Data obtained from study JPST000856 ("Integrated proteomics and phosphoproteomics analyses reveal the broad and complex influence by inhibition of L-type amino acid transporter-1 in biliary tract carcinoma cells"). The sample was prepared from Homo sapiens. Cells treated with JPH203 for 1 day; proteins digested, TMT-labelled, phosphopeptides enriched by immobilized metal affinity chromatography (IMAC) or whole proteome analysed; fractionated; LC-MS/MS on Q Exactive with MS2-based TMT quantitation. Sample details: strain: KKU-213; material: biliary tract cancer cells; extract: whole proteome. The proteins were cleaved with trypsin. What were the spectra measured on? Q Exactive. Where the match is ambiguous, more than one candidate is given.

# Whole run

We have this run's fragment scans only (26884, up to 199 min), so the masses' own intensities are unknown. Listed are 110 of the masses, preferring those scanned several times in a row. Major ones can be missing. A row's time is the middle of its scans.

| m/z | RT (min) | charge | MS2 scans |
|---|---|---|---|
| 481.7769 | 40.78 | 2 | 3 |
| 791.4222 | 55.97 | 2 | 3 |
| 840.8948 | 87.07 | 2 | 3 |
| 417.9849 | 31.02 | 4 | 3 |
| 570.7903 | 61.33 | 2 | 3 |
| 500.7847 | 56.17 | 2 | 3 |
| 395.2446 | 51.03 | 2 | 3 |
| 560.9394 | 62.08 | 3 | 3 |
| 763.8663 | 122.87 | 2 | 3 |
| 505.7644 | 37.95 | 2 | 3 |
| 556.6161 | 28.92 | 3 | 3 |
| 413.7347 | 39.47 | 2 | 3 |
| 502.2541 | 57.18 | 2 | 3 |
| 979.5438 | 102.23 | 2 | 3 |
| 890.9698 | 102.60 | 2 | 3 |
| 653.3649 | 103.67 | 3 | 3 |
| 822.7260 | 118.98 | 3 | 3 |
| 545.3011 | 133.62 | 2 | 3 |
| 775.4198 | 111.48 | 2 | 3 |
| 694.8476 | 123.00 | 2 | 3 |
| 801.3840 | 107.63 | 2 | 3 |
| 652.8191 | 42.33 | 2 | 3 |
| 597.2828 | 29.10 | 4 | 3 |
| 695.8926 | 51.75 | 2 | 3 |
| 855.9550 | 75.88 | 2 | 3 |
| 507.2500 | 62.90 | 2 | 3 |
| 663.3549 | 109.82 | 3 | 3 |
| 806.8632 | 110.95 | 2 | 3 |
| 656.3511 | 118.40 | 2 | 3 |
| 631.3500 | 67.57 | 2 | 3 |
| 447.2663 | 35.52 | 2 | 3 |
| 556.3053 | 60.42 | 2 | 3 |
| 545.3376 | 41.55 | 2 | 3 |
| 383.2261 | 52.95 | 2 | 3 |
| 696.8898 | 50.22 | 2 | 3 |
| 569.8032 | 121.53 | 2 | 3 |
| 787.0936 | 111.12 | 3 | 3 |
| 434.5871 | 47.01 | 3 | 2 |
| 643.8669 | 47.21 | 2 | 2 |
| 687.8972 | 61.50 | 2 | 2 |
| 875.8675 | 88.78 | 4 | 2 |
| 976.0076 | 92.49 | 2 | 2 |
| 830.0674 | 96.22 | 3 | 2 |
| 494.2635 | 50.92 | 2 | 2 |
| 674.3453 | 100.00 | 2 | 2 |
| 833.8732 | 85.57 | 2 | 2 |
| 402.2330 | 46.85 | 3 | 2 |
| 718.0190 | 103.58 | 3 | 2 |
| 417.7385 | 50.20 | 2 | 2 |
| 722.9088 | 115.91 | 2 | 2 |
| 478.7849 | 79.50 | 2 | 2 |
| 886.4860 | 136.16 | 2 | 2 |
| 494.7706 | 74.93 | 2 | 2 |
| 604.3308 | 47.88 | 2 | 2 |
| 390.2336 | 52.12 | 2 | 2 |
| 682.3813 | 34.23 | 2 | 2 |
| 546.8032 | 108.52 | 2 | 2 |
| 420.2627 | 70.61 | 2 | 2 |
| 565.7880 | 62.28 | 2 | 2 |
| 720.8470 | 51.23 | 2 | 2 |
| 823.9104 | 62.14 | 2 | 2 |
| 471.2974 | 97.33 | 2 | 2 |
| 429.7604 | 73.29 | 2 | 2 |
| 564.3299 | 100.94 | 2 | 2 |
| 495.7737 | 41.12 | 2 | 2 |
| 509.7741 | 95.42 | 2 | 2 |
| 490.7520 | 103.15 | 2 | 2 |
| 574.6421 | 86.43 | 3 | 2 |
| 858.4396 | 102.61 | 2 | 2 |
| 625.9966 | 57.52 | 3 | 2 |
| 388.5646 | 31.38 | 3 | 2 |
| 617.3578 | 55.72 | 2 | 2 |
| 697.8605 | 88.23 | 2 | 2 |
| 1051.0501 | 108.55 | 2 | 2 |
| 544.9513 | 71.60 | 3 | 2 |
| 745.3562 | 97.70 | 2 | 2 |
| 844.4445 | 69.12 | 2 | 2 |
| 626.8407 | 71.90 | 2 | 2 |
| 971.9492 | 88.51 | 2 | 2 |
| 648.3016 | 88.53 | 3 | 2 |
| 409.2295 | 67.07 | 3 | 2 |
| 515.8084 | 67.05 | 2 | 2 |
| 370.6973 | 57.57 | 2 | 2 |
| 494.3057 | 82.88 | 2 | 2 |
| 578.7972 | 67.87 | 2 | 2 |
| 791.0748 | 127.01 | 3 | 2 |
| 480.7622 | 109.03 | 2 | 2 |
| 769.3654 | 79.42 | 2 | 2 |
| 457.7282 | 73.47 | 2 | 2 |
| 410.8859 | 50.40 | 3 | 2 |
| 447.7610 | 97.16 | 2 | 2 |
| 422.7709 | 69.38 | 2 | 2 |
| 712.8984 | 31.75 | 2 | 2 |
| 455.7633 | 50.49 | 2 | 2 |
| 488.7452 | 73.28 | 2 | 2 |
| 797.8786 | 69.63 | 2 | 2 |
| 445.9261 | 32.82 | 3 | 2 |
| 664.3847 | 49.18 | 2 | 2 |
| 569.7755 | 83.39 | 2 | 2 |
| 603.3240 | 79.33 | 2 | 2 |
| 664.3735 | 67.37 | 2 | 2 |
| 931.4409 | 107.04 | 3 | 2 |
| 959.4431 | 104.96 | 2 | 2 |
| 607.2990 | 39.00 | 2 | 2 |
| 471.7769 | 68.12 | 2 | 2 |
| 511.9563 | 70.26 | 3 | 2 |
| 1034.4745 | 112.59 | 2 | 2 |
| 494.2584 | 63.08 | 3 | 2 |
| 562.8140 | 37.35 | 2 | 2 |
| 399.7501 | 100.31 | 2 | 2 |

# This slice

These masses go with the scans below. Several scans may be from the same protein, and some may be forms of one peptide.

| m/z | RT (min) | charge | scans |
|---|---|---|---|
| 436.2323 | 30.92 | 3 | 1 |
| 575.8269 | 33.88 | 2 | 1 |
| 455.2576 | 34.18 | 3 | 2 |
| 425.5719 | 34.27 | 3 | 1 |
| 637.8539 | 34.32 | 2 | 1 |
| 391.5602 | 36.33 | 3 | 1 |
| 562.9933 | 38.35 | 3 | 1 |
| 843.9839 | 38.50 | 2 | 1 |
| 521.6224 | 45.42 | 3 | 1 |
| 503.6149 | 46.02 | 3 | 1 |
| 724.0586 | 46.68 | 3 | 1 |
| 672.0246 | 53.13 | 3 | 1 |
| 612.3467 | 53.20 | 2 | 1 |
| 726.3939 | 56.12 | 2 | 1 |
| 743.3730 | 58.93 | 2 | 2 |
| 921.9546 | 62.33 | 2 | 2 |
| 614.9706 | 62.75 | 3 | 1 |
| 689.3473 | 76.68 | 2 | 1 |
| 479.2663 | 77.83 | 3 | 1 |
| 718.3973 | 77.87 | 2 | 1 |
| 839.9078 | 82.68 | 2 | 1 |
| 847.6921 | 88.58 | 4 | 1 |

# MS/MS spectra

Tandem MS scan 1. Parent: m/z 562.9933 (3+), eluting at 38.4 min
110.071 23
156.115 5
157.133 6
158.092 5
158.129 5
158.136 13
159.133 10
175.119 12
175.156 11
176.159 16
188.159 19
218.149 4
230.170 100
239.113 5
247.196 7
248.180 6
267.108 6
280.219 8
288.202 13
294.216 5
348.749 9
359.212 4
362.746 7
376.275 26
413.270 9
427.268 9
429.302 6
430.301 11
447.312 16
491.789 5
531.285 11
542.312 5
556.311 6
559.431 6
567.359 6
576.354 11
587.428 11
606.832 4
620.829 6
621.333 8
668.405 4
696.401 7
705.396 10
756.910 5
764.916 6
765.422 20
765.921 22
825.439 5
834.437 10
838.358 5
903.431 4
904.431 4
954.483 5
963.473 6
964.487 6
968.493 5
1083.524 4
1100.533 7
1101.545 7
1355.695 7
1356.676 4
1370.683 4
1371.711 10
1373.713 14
Peptide call: (+229.16)-K(+229.16)HEEEEAK(+229.16)
Match confidence: near certain
Identified fragments: {"H immonium": 110.07, "intact tag": 230.17, "b1²⁺": 294.22, "b2²⁺": 362.75, "y1": 376.28, "b3²⁺": 427.27, "y2-H2O": 429.30, "y2": 447.31, "b4²⁺": 491.79, "b5²⁺": 556.31, "a1": 559.43, "y3": 576.35, "b1": 587.43, "b6²⁺": 620.83, "b6²⁺+i": 621.33, "y4": 705.40, "y5": 834.44, "y6": 963.47, "y7": 1100.53, "y7+i": 1101.55}

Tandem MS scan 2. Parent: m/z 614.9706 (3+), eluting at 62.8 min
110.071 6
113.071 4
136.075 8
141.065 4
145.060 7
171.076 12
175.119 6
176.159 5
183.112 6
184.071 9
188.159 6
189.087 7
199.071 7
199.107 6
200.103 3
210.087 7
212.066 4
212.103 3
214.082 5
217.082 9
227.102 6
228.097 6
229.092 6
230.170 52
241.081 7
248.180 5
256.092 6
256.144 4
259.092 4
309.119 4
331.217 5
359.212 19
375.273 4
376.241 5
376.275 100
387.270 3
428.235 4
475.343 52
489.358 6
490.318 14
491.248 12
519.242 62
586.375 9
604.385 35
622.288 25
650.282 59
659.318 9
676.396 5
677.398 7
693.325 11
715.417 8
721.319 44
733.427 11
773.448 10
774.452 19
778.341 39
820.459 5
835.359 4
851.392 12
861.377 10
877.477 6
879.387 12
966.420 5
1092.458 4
Peptide call: (+229.16)-EC(+57.02)MAGTSGSEEVK(+229.16)
Match confidence: near certain
Identified fragments: {"int(SG)": 145.06, "int(TS-H2O)": 171.08, "int(TS)": 189.09, "int(SE-H2O)": 199.07, "int(SE)": 217.08, "intact tag": 230.17, "int(EE-H2O)": 241.08, "int(EE)": 259.09, "a1": 331.22, "b1": 359.21, "y1": 376.28, "y2": 475.34, "a2": 491.25, "b2": 519.24, "y3-H2O": 586.38, "y3": 604.39, "a3": 622.29, "b3": 650.28, "a4": 693.33, "y4-H2O": 715.42, "b4": 721.32, "y4": 733.43, "b5": 778.34, "y5": 820.46, "a6": 851.39, "b6-H2O": 861.38, "y6": 877.48, "b6": 879.39, "b7": 966.42, "b9-H2O": 1092.46}

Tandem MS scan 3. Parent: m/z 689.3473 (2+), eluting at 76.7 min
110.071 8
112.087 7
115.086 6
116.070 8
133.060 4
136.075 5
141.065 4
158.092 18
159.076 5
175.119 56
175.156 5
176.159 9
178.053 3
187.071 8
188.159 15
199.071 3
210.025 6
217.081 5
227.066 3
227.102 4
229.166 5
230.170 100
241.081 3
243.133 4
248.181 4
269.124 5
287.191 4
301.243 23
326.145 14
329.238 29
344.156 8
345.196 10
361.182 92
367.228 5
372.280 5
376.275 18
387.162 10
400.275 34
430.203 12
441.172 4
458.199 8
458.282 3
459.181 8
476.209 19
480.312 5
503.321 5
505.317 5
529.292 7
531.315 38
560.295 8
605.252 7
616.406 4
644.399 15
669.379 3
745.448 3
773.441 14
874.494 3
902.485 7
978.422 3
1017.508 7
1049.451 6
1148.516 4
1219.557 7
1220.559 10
Peptide call: (+229.16)-VAMLEEN(+0.98)GER
Match confidence: near certain
Identified fragments: {"R-NH3 immonium": 112.09, "y1-NH3": 158.09, "int(GE-CO)": 159.08, "y1": 175.12, "int(GE)": 187.07, "intact tag": 230.17, "int(LE)": 243.13, "a1": 301.24, "b1": 329.24, "y3-NH3": 344.16, "y3": 361.18, "a2": 372.28, "b2": 400.28, "y4-H2O": 458.20, "y4-NH3": 459.18, "y4": 476.21, "a3": 503.32, "b3": 531.32, "y5": 605.25, "a4": 616.41, "b4": 644.40, "a5": 745.45, "b5": 773.44, "a6": 874.49, "b6": 902.49, "y8": 978.42, "b7": 1017.51, "y9": 1049.45}

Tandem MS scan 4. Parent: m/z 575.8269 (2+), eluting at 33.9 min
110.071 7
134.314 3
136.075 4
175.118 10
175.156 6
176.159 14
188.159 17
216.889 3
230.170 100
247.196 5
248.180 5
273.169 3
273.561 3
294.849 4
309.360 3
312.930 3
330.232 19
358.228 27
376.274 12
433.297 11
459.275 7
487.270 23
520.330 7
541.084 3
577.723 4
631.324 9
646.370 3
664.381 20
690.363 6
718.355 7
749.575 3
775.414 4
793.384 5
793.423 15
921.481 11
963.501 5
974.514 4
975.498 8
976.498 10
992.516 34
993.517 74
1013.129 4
Peptide call: (+229.16)-QESGSGK(+229.16)
Match confidence: near certain
Identified fragments: {"intact tag": 230.17, "a1": 330.23, "b1": 358.23, "y1": 376.27, "y2": 433.30, "a2": 459.28, "b2": 487.27, "y3": 520.33, "b4": 631.32, "y5-H2O": 646.37, "y5": 664.38, "a5": 690.36, "b5": 718.36, "y6-H2O": 775.41, "y6": 793.42}

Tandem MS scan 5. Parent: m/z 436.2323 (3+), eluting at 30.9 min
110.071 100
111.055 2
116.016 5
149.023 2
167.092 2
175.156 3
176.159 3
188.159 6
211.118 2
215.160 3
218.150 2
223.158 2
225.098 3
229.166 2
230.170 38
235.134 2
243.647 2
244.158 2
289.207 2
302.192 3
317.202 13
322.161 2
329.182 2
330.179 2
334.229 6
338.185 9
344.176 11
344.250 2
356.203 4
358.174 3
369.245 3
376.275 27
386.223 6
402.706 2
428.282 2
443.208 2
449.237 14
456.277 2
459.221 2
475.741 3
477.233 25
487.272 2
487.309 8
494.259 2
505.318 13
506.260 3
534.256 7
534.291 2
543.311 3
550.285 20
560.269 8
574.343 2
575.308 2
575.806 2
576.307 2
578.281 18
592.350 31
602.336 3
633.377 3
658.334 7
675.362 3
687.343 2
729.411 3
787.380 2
Peptide call: (+229.16)-SC(+57.02)THSEK(+229.16)
Match confidence: near certain
Identified fragments: {"H immonium": 110.07, "int(HS)": 225.10, "intact tag": 230.17, "y2-H2O²⁺": 244.16, "a1": 289.21, "b1": 317.20, "y4-H2O²⁺": 356.20, "b4²⁺": 358.17, "y1": 376.28, "a2": 449.24, "b2-H2O": 459.22, "b2": 477.23, "y2-H2O": 487.31, "y2": 505.32, "a3": 550.29, "b3-H2O": 560.27, "y3-H2O": 574.34, "b3": 578.28, "y3": 592.35, "y4": 729.41}

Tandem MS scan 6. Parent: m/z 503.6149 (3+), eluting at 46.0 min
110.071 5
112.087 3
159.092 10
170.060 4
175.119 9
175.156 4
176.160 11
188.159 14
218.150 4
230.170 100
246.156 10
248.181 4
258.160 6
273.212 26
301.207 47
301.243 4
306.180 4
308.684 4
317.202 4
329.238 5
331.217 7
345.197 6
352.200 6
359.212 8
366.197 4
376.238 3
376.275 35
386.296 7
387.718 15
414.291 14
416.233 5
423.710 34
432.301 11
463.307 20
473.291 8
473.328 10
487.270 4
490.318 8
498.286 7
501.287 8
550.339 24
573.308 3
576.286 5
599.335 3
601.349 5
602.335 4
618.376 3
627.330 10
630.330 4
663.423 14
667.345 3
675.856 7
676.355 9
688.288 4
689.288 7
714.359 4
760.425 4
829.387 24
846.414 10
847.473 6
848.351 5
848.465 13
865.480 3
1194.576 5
Peptide call: (+229.16)-ERESDLSSK(+229.16)
Match confidence: near certain
Identified fragments: {"R-NH3 immonium": 112.09, "intact tag": 230.17, "b2²⁺": 258.16, "a1": 331.22, "b1": 359.21, "b4²⁺": 366.20, "y1": 376.28, "b5²⁺": 423.71, "y2": 463.31, "b2-NH3": 498.29, "y3": 550.34, "b3-NH3": 627.33, "y4": 663.42, "b4-NH3": 714.36, "b5-NH3": 829.39, "b5": 846.41, "y6-H2O": 847.47, "y6": 865.48}

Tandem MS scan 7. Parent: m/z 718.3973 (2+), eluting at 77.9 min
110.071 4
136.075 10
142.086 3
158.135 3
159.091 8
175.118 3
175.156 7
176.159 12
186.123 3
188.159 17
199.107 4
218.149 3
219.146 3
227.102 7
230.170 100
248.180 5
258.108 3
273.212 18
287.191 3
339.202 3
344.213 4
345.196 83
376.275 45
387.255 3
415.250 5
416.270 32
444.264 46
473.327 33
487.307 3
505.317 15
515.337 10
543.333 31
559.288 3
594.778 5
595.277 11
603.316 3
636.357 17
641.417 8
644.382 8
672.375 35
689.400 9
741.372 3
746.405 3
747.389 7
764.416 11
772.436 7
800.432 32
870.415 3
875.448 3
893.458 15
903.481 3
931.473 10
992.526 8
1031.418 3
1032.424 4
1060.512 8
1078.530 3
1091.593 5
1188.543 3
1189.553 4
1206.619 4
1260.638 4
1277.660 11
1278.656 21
Peptide call: (+229.16)-DVVEQMEK(+229.16)
Match confidence: near certain
Identified fragments: {"intact tag": 230.17, "int(EQ)": 258.11, "b1": 345.20, "y1": 376.28, "a2": 416.27, "b2": 444.26, "y2-H2O": 487.31, "y2": 505.32, "a3": 515.34, "b3": 543.33, "y3": 636.36, "a4": 644.38, "b4": 672.38, "y4-H2O": 746.41, "y4-NH3": 747.39, "y4": 764.42, "a5": 772.44, "b5": 800.43, "y5-H2O": 875.45, "y5": 893.46, "a6": 903.48, "b6": 931.47, "y6": 992.53, "b7": 1060.51, "y7": 1091.59}

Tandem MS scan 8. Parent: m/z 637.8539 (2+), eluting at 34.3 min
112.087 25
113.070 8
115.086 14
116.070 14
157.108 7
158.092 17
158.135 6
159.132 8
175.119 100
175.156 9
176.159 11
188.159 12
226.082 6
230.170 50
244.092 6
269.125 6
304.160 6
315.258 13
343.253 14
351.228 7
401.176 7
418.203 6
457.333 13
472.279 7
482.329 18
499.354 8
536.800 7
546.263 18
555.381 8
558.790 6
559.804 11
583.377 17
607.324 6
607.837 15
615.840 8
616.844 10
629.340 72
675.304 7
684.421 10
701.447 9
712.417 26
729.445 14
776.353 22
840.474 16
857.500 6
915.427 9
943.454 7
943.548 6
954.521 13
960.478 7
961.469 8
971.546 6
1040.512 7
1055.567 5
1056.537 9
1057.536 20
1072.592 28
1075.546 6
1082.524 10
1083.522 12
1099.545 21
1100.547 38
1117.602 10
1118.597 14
Peptide call: (+229.16)-LRTEQNER
Match confidence: near certain
Identified fragments: {"R-NH3 immonium": 112.09, "y1-H2O": 157.11, "y1-NH3": 158.09, "y1": 175.12, "int(NE-H2O)": 226.08, "intact tag": 230.17, "int(NE)": 244.09, "y2": 304.16, "a1": 315.26, "b1": 343.25, "y3-NH3": 401.18, "y3": 418.20, "b2-NH3": 482.33, "b2": 499.35, "y4": 546.26, "b3-NH3": 583.38, "parent-NH3²⁺": 629.34, "y5": 675.30, "a4": 701.45, "b4-NH3": 712.42, "b4": 729.45, "y6": 776.35, "b5-NH3": 840.47, "b5": 857.50, "y7-NH3": 915.43, "a6": 943.55, "b6-NH3": 954.52, "b6": 971.55}

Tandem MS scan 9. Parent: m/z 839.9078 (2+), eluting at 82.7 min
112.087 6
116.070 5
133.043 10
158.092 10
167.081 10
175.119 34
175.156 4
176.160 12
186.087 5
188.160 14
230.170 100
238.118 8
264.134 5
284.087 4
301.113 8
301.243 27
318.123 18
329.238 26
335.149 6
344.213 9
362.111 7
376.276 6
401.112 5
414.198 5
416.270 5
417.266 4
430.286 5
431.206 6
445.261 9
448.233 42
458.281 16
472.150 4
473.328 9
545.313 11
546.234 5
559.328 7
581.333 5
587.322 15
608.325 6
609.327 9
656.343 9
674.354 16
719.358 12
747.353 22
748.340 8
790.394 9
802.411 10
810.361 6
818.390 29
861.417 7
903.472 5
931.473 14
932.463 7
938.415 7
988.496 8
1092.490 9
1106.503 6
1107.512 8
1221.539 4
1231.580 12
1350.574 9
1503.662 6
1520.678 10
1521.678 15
Peptide call: (+229.16)-VEEC(+57.02)ALGQDLC(+57.02)R
Match confidence: near certain
Identified fragments: {"R-NH3 immonium": 112.09, "C(cam) immonium": 133.04, "y1-NH3": 158.09, "y1": 175.12, "int(GQ)": 186.09, "intact tag": 230.17, "int(GQD)": 301.11, "a1": 301.24, "y2-NH3": 318.12, "b1": 329.24, "y2": 335.15, "int(LGQD)": 414.20, "a2": 430.29, "y3-NH3": 431.21, "y3": 448.23, "b2": 458.28, "y4-NH3": 546.23, "a3": 559.33, "b3": 587.32, "a4": 719.36, "b4": 747.35, "y6": 748.34, "a5": 790.39, "b5": 818.39, "y7": 861.42, "b6": 931.47, "y8": 932.46, "b7": 988.50, "y9": 1092.49, "y10": 1221.54, "b9": 1231.58, "y11": 1350.57}

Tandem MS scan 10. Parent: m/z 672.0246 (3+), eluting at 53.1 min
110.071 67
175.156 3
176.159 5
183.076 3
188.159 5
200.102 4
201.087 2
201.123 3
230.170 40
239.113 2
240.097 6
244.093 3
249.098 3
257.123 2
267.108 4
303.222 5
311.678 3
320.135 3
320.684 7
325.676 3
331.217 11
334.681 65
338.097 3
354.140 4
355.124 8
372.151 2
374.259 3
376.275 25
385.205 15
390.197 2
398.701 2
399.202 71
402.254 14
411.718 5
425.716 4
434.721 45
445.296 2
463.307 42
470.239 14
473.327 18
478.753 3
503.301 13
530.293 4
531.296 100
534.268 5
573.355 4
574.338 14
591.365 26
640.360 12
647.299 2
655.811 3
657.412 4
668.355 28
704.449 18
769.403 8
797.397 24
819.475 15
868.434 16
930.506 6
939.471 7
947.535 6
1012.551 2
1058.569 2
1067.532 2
Peptide call: (+229.16)-TAEHEAAQQDLQSK(+229.16)
Match confidence: near certain
Identified fragments: {"H immonium": 110.07, "int(AE-H2O)": 183.08, "int(AQ)": 200.10, "int(AE)": 201.09, "intact tag": 230.17, "int(EH-CO)": 239.11, "int(QD)": 244.09, "int(EH-H2O)": 249.10, "int(QQ)": 257.12, "int(EH)": 267.11, "a1": 303.22, "b4-H2O²⁺": 325.68, "b1": 331.22, "b4²⁺": 334.68, "int(QQD)": 372.15, "a2": 374.26, "y1": 376.28, "b5-H2O²⁺": 390.20, "b5²⁺": 399.20, "b2": 402.25, "b6-H2O²⁺": 425.72, "b6²⁺": 434.72, "y2-H2O": 445.30, "y2": 463.31, "b7²⁺": 470.24, "a3": 503.30, "b3": 531.30, "b8²⁺": 534.27, "y3-H2O": 573.36, "y3-NH3": 574.34, "y3": 591.37, "a4": 640.36, "b10-NH3²⁺": 647.30, "b10²⁺": 655.81, "b4": 668.36, "y4": 704.45, "a5": 769.40, "b5": 797.40, "y5": 819.48, "b6": 868.43, "y6-NH3": 930.51, "b7": 939.47, "y6": 947.54, "y7-NH3": 1058.57, "b8": 1067.53}

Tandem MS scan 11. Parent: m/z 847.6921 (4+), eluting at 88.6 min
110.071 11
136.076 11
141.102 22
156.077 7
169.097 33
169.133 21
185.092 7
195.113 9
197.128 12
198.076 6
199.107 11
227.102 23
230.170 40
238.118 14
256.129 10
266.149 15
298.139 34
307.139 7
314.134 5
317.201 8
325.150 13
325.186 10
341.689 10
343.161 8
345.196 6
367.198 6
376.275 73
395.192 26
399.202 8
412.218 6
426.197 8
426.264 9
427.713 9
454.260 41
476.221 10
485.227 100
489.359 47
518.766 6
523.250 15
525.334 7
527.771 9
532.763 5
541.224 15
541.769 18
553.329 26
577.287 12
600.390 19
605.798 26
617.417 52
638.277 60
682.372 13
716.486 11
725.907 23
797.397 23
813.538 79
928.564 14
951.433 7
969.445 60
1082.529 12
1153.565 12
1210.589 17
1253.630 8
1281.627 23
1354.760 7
Peptide call: (+229.16)-DPQEPRRPPSSFLLFC(+57.02)QDHYAQLK(+229.16)
Match confidence: long shot
Identified fragments: {"H immonium": 110.07, "Y immonium": 136.08, "intact tag": 230.17, "a1": 317.20, "b1": 345.20, "y1": 376.28, "y5²⁺": 426.26, "y2": 489.36, "y3-NH3": 600.39, "y3": 617.42}

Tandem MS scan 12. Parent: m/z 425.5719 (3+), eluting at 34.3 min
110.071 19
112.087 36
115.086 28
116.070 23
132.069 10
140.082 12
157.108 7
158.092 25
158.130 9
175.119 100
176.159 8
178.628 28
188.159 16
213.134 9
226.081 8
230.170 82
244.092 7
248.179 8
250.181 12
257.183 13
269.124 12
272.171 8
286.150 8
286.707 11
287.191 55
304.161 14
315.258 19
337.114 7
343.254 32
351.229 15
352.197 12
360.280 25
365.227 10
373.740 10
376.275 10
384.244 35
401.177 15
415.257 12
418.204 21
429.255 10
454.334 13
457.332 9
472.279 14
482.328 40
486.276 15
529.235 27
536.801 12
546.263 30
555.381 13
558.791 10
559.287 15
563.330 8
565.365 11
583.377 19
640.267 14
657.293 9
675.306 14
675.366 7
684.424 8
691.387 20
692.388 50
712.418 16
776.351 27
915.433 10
The same neutral mass as scan 8, at another charge and at about the same time. The peaks in common include scan 8's b1, y1, y2, y3, y4, y5 and y6.
Peptide call: (+229.16)-LRTEQNER
Match confidence: near certain
Identified fragments: {"R-NH3 immonium": 112.09, "y1-H2O": 157.11, "y1-NH3": 158.09, "y1": 175.12, "intact tag": 230.17, "b2²⁺": 250.18, "y2-H2O": 286.15, "y2": 304.16, "a1": 315.26, "b1": 343.25, "b4²⁺": 365.23, "y3-NH3": 401.18, "y3": 418.20, "b5²⁺": 429.26, "b2-NH3": 482.33, "b6²⁺": 486.28, "y4-NH3": 529.24, "y4": 546.26, "b3-NH3": 583.38, "y5-H2O": 657.29, "y5": 675.31, "b4-NH3": 712.42, "y6": 776.35, "y7-NH3": 915.43}

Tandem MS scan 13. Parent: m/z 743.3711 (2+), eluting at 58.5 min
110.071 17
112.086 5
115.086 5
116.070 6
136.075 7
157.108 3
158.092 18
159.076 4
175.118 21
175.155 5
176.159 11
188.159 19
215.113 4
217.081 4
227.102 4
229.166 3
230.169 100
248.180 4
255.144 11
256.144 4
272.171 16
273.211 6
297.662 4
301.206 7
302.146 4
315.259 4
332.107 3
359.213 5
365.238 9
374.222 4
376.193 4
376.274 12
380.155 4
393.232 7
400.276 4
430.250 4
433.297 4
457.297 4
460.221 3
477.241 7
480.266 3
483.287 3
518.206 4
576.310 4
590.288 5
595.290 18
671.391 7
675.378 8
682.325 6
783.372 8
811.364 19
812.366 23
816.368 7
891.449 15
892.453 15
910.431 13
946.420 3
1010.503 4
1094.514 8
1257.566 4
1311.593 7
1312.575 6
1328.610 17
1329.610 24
Peptide call: (+229.16)-YSN(+0.98)SEVVTGSGR
Match confidence: near certain
Identified fragments: {"R-NH3 immonium": 112.09, "Y immonium": 136.08, "y1-H2O": 157.11, "y1-NH3": 158.09, "y1": 175.12, "y2-NH3": 215.11, "intact tag": 230.17, "y3-NH3": 302.15, "int(N(+0.98)SE)": 332.11, "a1": 365.24, "y4": 376.19, "b1": 393.23, "y5": 477.24, "b2": 480.27, "y6": 576.31, "b3": 595.29, "y7": 675.38, "b4": 682.33, "a5": 783.37, "b5": 811.36, "y9": 891.45, "y9+i": 892.45, "b6": 910.43}

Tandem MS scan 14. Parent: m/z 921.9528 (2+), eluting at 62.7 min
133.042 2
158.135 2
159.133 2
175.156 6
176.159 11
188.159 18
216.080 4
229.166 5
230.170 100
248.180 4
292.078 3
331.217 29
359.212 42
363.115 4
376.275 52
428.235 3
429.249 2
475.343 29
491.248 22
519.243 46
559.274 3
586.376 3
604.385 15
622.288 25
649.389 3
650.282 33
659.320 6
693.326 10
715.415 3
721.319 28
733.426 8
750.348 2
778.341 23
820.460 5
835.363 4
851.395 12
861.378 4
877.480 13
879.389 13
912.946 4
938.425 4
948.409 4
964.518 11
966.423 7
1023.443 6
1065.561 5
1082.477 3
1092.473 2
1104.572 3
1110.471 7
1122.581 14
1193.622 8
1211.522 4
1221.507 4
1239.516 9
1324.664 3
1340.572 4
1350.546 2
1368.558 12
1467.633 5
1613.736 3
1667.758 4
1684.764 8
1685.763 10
Same neutral mass as scan 2, in a different charge state and at about the same time. Shared peaks include that scan's b6, b7, y1, y2, y3, y4, y5 and y6.
Peptide call: (+229.16)-EC(+57.02)MAGTSGSEEVK(+229.16)
Match confidence: near certain
Identified fragments: {"C(cam) immonium": 133.04, "intact tag": 230.17, "int(C(+57.02)M)": 292.08, "a1": 331.22, "b1": 359.21, "int(C(+57.02)MA)": 363.12, "y1": 376.28, "y2": 475.34, "a2": 491.25, "b2": 519.24, "y3-H2O": 586.38, "y3": 604.39, "a3": 622.29, "b3": 650.28, "a4": 693.33, "y4-H2O": 715.42, "b4": 721.32, "y4": 733.43, "a5": 750.35, "b5": 778.34, "y5": 820.46, "a6": 851.40, "b6-H2O": 861.38, "y6": 877.48, "b6": 879.39, "parent-H2O²⁺": 912.95, "a7": 938.43, "b7-H2O": 948.41, "y7": 964.52, "b7": 966.42, "b8": 1023.44, "y8": 1065.56, "a9": 1082.48, "y9-H2O": 1104.57, "b9": 1110.47, "y9": 1122.58, "y10": 1193.62, "a10": 1211.52, "b10-H2O": 1221.51, "b10": 1239.52, "y11": 1324.66, "a11": 1340.57, "b11-H2O": 1350.55, "b11": 1368.56, "b12": 1467.63}

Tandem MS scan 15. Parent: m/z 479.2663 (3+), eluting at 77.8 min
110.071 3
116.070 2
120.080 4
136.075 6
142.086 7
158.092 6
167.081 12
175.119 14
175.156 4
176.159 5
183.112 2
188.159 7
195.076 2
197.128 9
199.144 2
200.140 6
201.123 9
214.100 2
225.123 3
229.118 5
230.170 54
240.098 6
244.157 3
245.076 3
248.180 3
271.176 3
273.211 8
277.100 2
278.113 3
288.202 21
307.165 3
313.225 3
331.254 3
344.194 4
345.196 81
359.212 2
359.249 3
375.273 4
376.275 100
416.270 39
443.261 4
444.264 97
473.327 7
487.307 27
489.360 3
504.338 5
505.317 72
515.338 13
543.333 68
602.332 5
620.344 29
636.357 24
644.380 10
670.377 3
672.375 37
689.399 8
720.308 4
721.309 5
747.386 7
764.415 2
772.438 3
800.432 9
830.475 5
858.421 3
The same neutral mass as scan 7, in a different charge state and at about the same time. Recurring here: scan 7's b2, b3, b4, b5, y1, y2, y3 and y4.
Peptide call: (+229.16)-DVVEQMEK(+229.16)
Match confidence: near certain
Identified fragments: {"int(VV)": 199.14, "int(VE-CO)": 201.12, "int(VE)": 229.12, "intact tag": 230.17, "y2-H2O²⁺": 244.16, "b1": 345.20, "y1-NH3": 359.25, "y1": 376.28, "a2": 416.27, "b2": 444.26, "y2-H2O": 487.31, "y2": 505.32, "a3": 515.34, "b3": 543.33, "y3": 636.36, "a4": 644.38, "b4": 672.38, "y4-NH3": 747.39, "y4": 764.42, "a5": 772.44, "b5": 800.43}

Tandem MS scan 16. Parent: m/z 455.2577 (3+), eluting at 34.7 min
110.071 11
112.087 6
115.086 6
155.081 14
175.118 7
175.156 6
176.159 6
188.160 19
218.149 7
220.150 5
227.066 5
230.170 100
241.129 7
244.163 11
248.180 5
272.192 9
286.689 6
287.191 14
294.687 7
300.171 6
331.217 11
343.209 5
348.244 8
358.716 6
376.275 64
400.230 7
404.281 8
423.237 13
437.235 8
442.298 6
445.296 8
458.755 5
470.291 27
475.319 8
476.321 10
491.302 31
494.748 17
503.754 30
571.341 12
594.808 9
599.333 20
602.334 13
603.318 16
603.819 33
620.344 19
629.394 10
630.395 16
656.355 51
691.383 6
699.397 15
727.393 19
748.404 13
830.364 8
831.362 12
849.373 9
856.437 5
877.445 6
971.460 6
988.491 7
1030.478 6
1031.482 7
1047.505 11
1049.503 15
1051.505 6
Peptide call: (+229.16)-TREGAEDK(+229.16)
Match confidence: near certain
Identified fragments: {"R-NH3 immonium": 112.09, "intact tag": 230.17, "b2²⁺": 244.16, "b3-NH3²⁺": 300.17, "b1": 331.22, "y1": 376.28, "b6²⁺": 437.24, "b2-NH3": 470.29, "y2": 491.30, "b7²⁺": 494.75, "b3-NH3": 599.33, "y3-H2O": 602.33, "y3-NH3": 603.32, "y3": 620.34, "b4-NH3": 656.36, "y4": 691.38, "b5-NH3": 727.39, "y5": 748.40, "b6-NH3": 856.44, "y6": 877.45, "b7-NH3": 971.46, "b7": 988.49}

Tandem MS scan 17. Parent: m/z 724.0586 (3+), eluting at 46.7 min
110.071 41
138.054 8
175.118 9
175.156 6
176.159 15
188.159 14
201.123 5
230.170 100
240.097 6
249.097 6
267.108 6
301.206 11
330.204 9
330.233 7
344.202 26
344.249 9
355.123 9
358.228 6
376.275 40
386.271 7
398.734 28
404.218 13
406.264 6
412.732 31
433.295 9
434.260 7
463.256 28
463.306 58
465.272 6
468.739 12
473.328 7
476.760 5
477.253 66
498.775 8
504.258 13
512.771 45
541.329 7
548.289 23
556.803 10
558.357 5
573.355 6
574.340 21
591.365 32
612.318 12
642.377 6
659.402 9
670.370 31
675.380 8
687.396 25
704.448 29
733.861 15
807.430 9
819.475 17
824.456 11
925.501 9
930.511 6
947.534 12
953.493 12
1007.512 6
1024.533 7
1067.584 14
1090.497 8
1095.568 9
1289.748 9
Compared with scan 10, the neutral mass is about 156.10 Da heavier. Recurring here: that scan's y1, y2, y3, y4, y5 and y6. Moved by the same mass, divided by the ion's charge: scan 10's b2 to 558.36 (b3 here), b3 to 687.40 (b4 here), b4 to 824.46 (b5 here), b4²⁺ to 412.73 (b5²⁺ here), b5 to 953.49 (b6 here).
Peptide call: (+229.16)-RTAEHEAAQQDLQSK(+229.16)
Match confidence: near certain
Identified fragments: {"H immonium": 110.07, "intact tag": 230.17, "int(EH-H2O)": 249.10, "int(EH)": 267.11, "b4²⁺": 344.20, "y1": 376.28, "b1": 386.27, "b5-NH3²⁺": 404.22, "b5²⁺": 412.73, "y2": 463.31, "b6-NH3²⁺": 468.74, "b6²⁺": 477.25, "b7-NH3²⁺": 504.26, "b7²⁺": 512.77, "b3-NH3": 541.33, "b8²⁺": 548.29, "b3": 558.36, "y3-H2O": 573.36, "y3-NH3": 574.34, "y3": 591.37, "b9²⁺": 612.32, "a4": 659.40, "b4-NH3": 670.37, "b4": 687.40, "y4": 704.45, "b11²⁺": 733.86, "b5-NH3": 807.43, "y5": 819.48, "b5": 824.46, "a6": 925.50, "y6-NH3": 930.51, "y6": 947.53, "b6": 953.49, "b7-NH3": 1007.51, "b7": 1024.53, "b8": 1095.57}

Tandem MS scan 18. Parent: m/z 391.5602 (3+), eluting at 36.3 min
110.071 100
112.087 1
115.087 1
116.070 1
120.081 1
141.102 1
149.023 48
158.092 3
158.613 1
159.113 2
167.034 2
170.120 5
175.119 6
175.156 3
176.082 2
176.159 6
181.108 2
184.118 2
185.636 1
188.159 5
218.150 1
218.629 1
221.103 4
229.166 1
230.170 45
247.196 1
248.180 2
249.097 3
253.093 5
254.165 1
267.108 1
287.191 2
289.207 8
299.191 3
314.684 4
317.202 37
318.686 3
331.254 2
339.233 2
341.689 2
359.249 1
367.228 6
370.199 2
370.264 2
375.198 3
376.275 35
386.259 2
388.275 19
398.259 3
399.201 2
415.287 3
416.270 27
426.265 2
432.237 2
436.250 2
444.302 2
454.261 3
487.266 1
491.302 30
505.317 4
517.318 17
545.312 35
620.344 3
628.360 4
Peptide call: no peptide assigned

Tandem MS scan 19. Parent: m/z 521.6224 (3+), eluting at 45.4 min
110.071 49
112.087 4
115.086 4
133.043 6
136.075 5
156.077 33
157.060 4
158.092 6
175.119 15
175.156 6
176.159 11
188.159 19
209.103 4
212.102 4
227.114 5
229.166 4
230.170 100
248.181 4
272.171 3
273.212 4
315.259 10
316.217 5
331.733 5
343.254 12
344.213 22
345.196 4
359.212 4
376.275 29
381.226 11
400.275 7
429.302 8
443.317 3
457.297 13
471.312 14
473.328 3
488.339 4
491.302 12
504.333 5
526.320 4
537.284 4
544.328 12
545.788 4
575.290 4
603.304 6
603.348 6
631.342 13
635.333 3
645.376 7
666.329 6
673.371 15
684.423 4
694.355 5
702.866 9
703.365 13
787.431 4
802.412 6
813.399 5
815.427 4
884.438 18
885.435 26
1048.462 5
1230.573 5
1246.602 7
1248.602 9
Peptide call: (+229.16)-NLSEENRDK(+229.16)
Match confidence: near certain
Identified fragments: {"R-NH3 immonium": 112.09, "intact tag": 230.17, "a1": 316.22, "b1": 344.21, "y1": 376.28, "y4²⁺": 381.23, "a2": 429.30, "b2": 457.30, "y2": 491.30, "b3-H2O": 526.32, "b3": 544.33, "a4": 645.38, "b4": 673.37, "b5": 802.41}

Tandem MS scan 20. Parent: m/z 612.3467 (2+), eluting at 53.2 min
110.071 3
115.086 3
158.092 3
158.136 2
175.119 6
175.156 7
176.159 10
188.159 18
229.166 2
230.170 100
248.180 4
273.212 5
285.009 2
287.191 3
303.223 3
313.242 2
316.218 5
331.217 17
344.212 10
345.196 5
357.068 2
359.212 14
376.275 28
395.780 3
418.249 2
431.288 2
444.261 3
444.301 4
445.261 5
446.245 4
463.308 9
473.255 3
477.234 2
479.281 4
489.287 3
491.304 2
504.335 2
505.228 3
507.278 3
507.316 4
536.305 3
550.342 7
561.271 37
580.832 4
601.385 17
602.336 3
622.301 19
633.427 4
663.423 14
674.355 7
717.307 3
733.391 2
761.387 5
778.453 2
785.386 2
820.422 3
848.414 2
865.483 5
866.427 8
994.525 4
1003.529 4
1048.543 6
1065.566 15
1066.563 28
Compared with scan 6, the neutral mass is about 285.14 Da lighter. Shared peaks include that scan's b1, y1, y2, y3, y4 and y6. Shifted by that mass: that scan's b5 to 561.27 (b3 here).
Peptide call: (+229.16)-ESDLSSK(+229.16)
Match confidence: near certain
Identified fragments: {"intact tag": 230.17, "a1": 331.22, "b1": 359.21, "y1": 376.28, "a2": 418.25, "b2": 446.25, "y2": 463.31, "y3": 550.34, "b3": 561.27, "y4": 663.42, "b4": 674.36, "a5": 733.39, "b5": 761.39, "y5": 778.45, "a6": 820.42, "b6": 848.41, "y6": 865.48}

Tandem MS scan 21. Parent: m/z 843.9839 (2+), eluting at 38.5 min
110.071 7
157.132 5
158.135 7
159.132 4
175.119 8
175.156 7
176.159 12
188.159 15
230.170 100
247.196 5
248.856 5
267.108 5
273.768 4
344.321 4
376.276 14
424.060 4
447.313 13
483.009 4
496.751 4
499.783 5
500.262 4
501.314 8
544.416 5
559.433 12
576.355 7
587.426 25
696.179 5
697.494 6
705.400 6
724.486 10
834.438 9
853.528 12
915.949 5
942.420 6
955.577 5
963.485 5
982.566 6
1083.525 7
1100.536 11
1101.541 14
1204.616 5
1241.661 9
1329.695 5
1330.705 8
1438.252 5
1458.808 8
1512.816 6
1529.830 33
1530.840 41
The same neutral mass as scan 1, at another charge and at about the same time. Shared peaks include scan 1's b1, y1, y2, y3, y4, y5, y6 and y7.
Peptide call: (+229.16)-K(+229.16)HEEEEAK(+229.16)
Match confidence: near certain
Identified fragments: {"H immonium": 110.07, "intact tag": 230.17, "y1": 376.28, "y2": 447.31, "a1": 559.43, "y3": 576.36, "b1": 587.43, "y4": 705.40, "b2": 724.49, "y5": 834.44, "b3": 853.53, "y6": 963.49, "b4": 982.57, "y7": 1100.54, "y7+i": 1101.54}

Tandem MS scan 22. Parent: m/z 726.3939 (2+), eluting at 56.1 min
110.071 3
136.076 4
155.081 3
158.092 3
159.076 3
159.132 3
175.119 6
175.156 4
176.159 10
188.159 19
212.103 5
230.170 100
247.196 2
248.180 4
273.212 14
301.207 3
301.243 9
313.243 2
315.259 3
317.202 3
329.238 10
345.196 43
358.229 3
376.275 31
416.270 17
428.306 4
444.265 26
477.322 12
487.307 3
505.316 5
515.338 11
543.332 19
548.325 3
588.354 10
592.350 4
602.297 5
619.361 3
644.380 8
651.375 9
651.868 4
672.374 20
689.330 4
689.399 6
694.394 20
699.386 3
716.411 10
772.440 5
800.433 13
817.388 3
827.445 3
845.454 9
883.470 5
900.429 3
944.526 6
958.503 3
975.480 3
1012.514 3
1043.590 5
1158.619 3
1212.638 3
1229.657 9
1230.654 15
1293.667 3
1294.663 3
Relative to scan 7, the neutral mass is about 15.99 Da heavier. The peaks in common include scan 7's b1, b2, b3, b4, b5, y1 and y2.
Peptide call: (+229.16)-DVVEQM(+15.99)EK(+229.16)
Match confidence: near certain
Identified fragments: {"intact tag": 230.17, "a1": 317.20, "b1": 345.20, "y1": 376.28, "a2": 416.27, "b2": 444.27, "y2-H2O": 487.31, "y2": 505.32, "a3": 515.34, "b3": 543.33, "y3-CH4SO": 588.35, "a4": 644.38, "b4": 672.37, "parent-CH4SO²⁺": 694.39, "a5": 772.44, "b5": 800.43, "y5-CH4SO": 845.45, "b6-CH4SO": 883.47, "y6-CH4SO": 944.53, "b7-CH4SO": 1012.51, "y7-CH4SO": 1043.59}
Likely co-fragmented peptide: (+229.16)-AEGDSAGTAGTPGGTPAGDK(+229.16) (3+, m/z 725.70): y3 548.33, b4 602.30, y4 619.36, b5 689.33, y5 716.41, b7 817.39

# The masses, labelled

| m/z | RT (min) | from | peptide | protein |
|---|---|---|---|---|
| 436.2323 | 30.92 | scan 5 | (+229.16)-SC(+57.02)THSEK(+229.16) | PLAUR |
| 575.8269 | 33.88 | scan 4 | (+229.16)-QESGSGK(+229.16) | KTN1 |
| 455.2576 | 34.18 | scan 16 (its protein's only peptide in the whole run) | (+229.16)-TREGAEDK(+229.16) | BPNT2 (rests on one peptide) |
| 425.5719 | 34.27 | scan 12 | (+229.16)-LRTEQNER | KTN1 |
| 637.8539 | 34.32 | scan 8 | (+229.16)-LRTEQNER | KTN1 |
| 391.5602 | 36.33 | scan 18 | unknown | - |
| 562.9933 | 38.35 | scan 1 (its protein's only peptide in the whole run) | (+229.16)-K(+229.16)HEEEEAK(+229.16) | PSMA4 (rests on one peptide) |
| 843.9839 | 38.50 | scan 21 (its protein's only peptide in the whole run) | (+229.16)-K(+229.16)HEEEEAK(+229.16) | PSMA4 (rests on one peptide) |
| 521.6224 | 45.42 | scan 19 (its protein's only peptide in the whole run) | (+229.16)-NLSEENRDK(+229.16) | GHDC (rests on one peptide) |
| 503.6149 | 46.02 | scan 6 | (+229.16)-ERESDLSSK(+229.16) | KTN1 |
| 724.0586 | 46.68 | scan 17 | (+229.16)-RTAEHEAAQQDLQSK(+229.16) | KTN1 |
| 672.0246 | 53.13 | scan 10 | (+229.16)-TAEHEAAQQDLQSK(+229.16) | KTN1 |
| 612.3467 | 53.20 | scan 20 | (+229.16)-ESDLSSK(+229.16) | KTN1 |
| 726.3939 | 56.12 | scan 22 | (+229.16)-DVVEQM(+15.99)EK(+229.16) | KTN1 |
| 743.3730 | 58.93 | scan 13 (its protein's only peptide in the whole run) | (+229.16)-YSN(+0.98)SEVVTGSGR | CYFIP1 (rests on one peptide) |
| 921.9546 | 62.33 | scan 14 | (+229.16)-EC(+57.02)MAGTSGSEEVK(+229.16) | KTN1 |
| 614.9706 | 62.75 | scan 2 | (+229.16)-EC(+57.02)MAGTSGSEEVK(+229.16) | KTN1 |
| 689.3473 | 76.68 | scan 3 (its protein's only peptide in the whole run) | (+229.16)-VAMLEEN(+0.98)GER | NUDCD3 (rests on one peptide) |
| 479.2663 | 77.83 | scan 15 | (+229.16)-DVVEQMEK(+229.16) | KTN1 |
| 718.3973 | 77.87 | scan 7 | (+229.16)-DVVEQMEK(+229.16) | KTN1 |
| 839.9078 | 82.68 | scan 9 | (+229.16)-VEEC(+57.02)ALGQDLC(+57.02)R | PLAUR |
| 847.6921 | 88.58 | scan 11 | (+229.16)-DPQEPRRPPSSFLLFC(+57.02)QDHYAQLK(+229.16) (only a guess) | - |

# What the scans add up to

- Scans 2, 4, 6, 7, 8, 10, 12, 14, 15, 17, 20 and 22: 8 peptides of Kinectin (KTN1, Q86UP2). These scans cover residues 202-208, 507-521, 728-735, 951-959, 1104-1116 and 1269-1276 of its 1357 residues.
- Scans 5 and 9: 2 peptides of Urokinase plasminogen activator surface receptor (PLAUR, Q03405). These scans cover residues 36-47 and 66-72 of its 335 residues.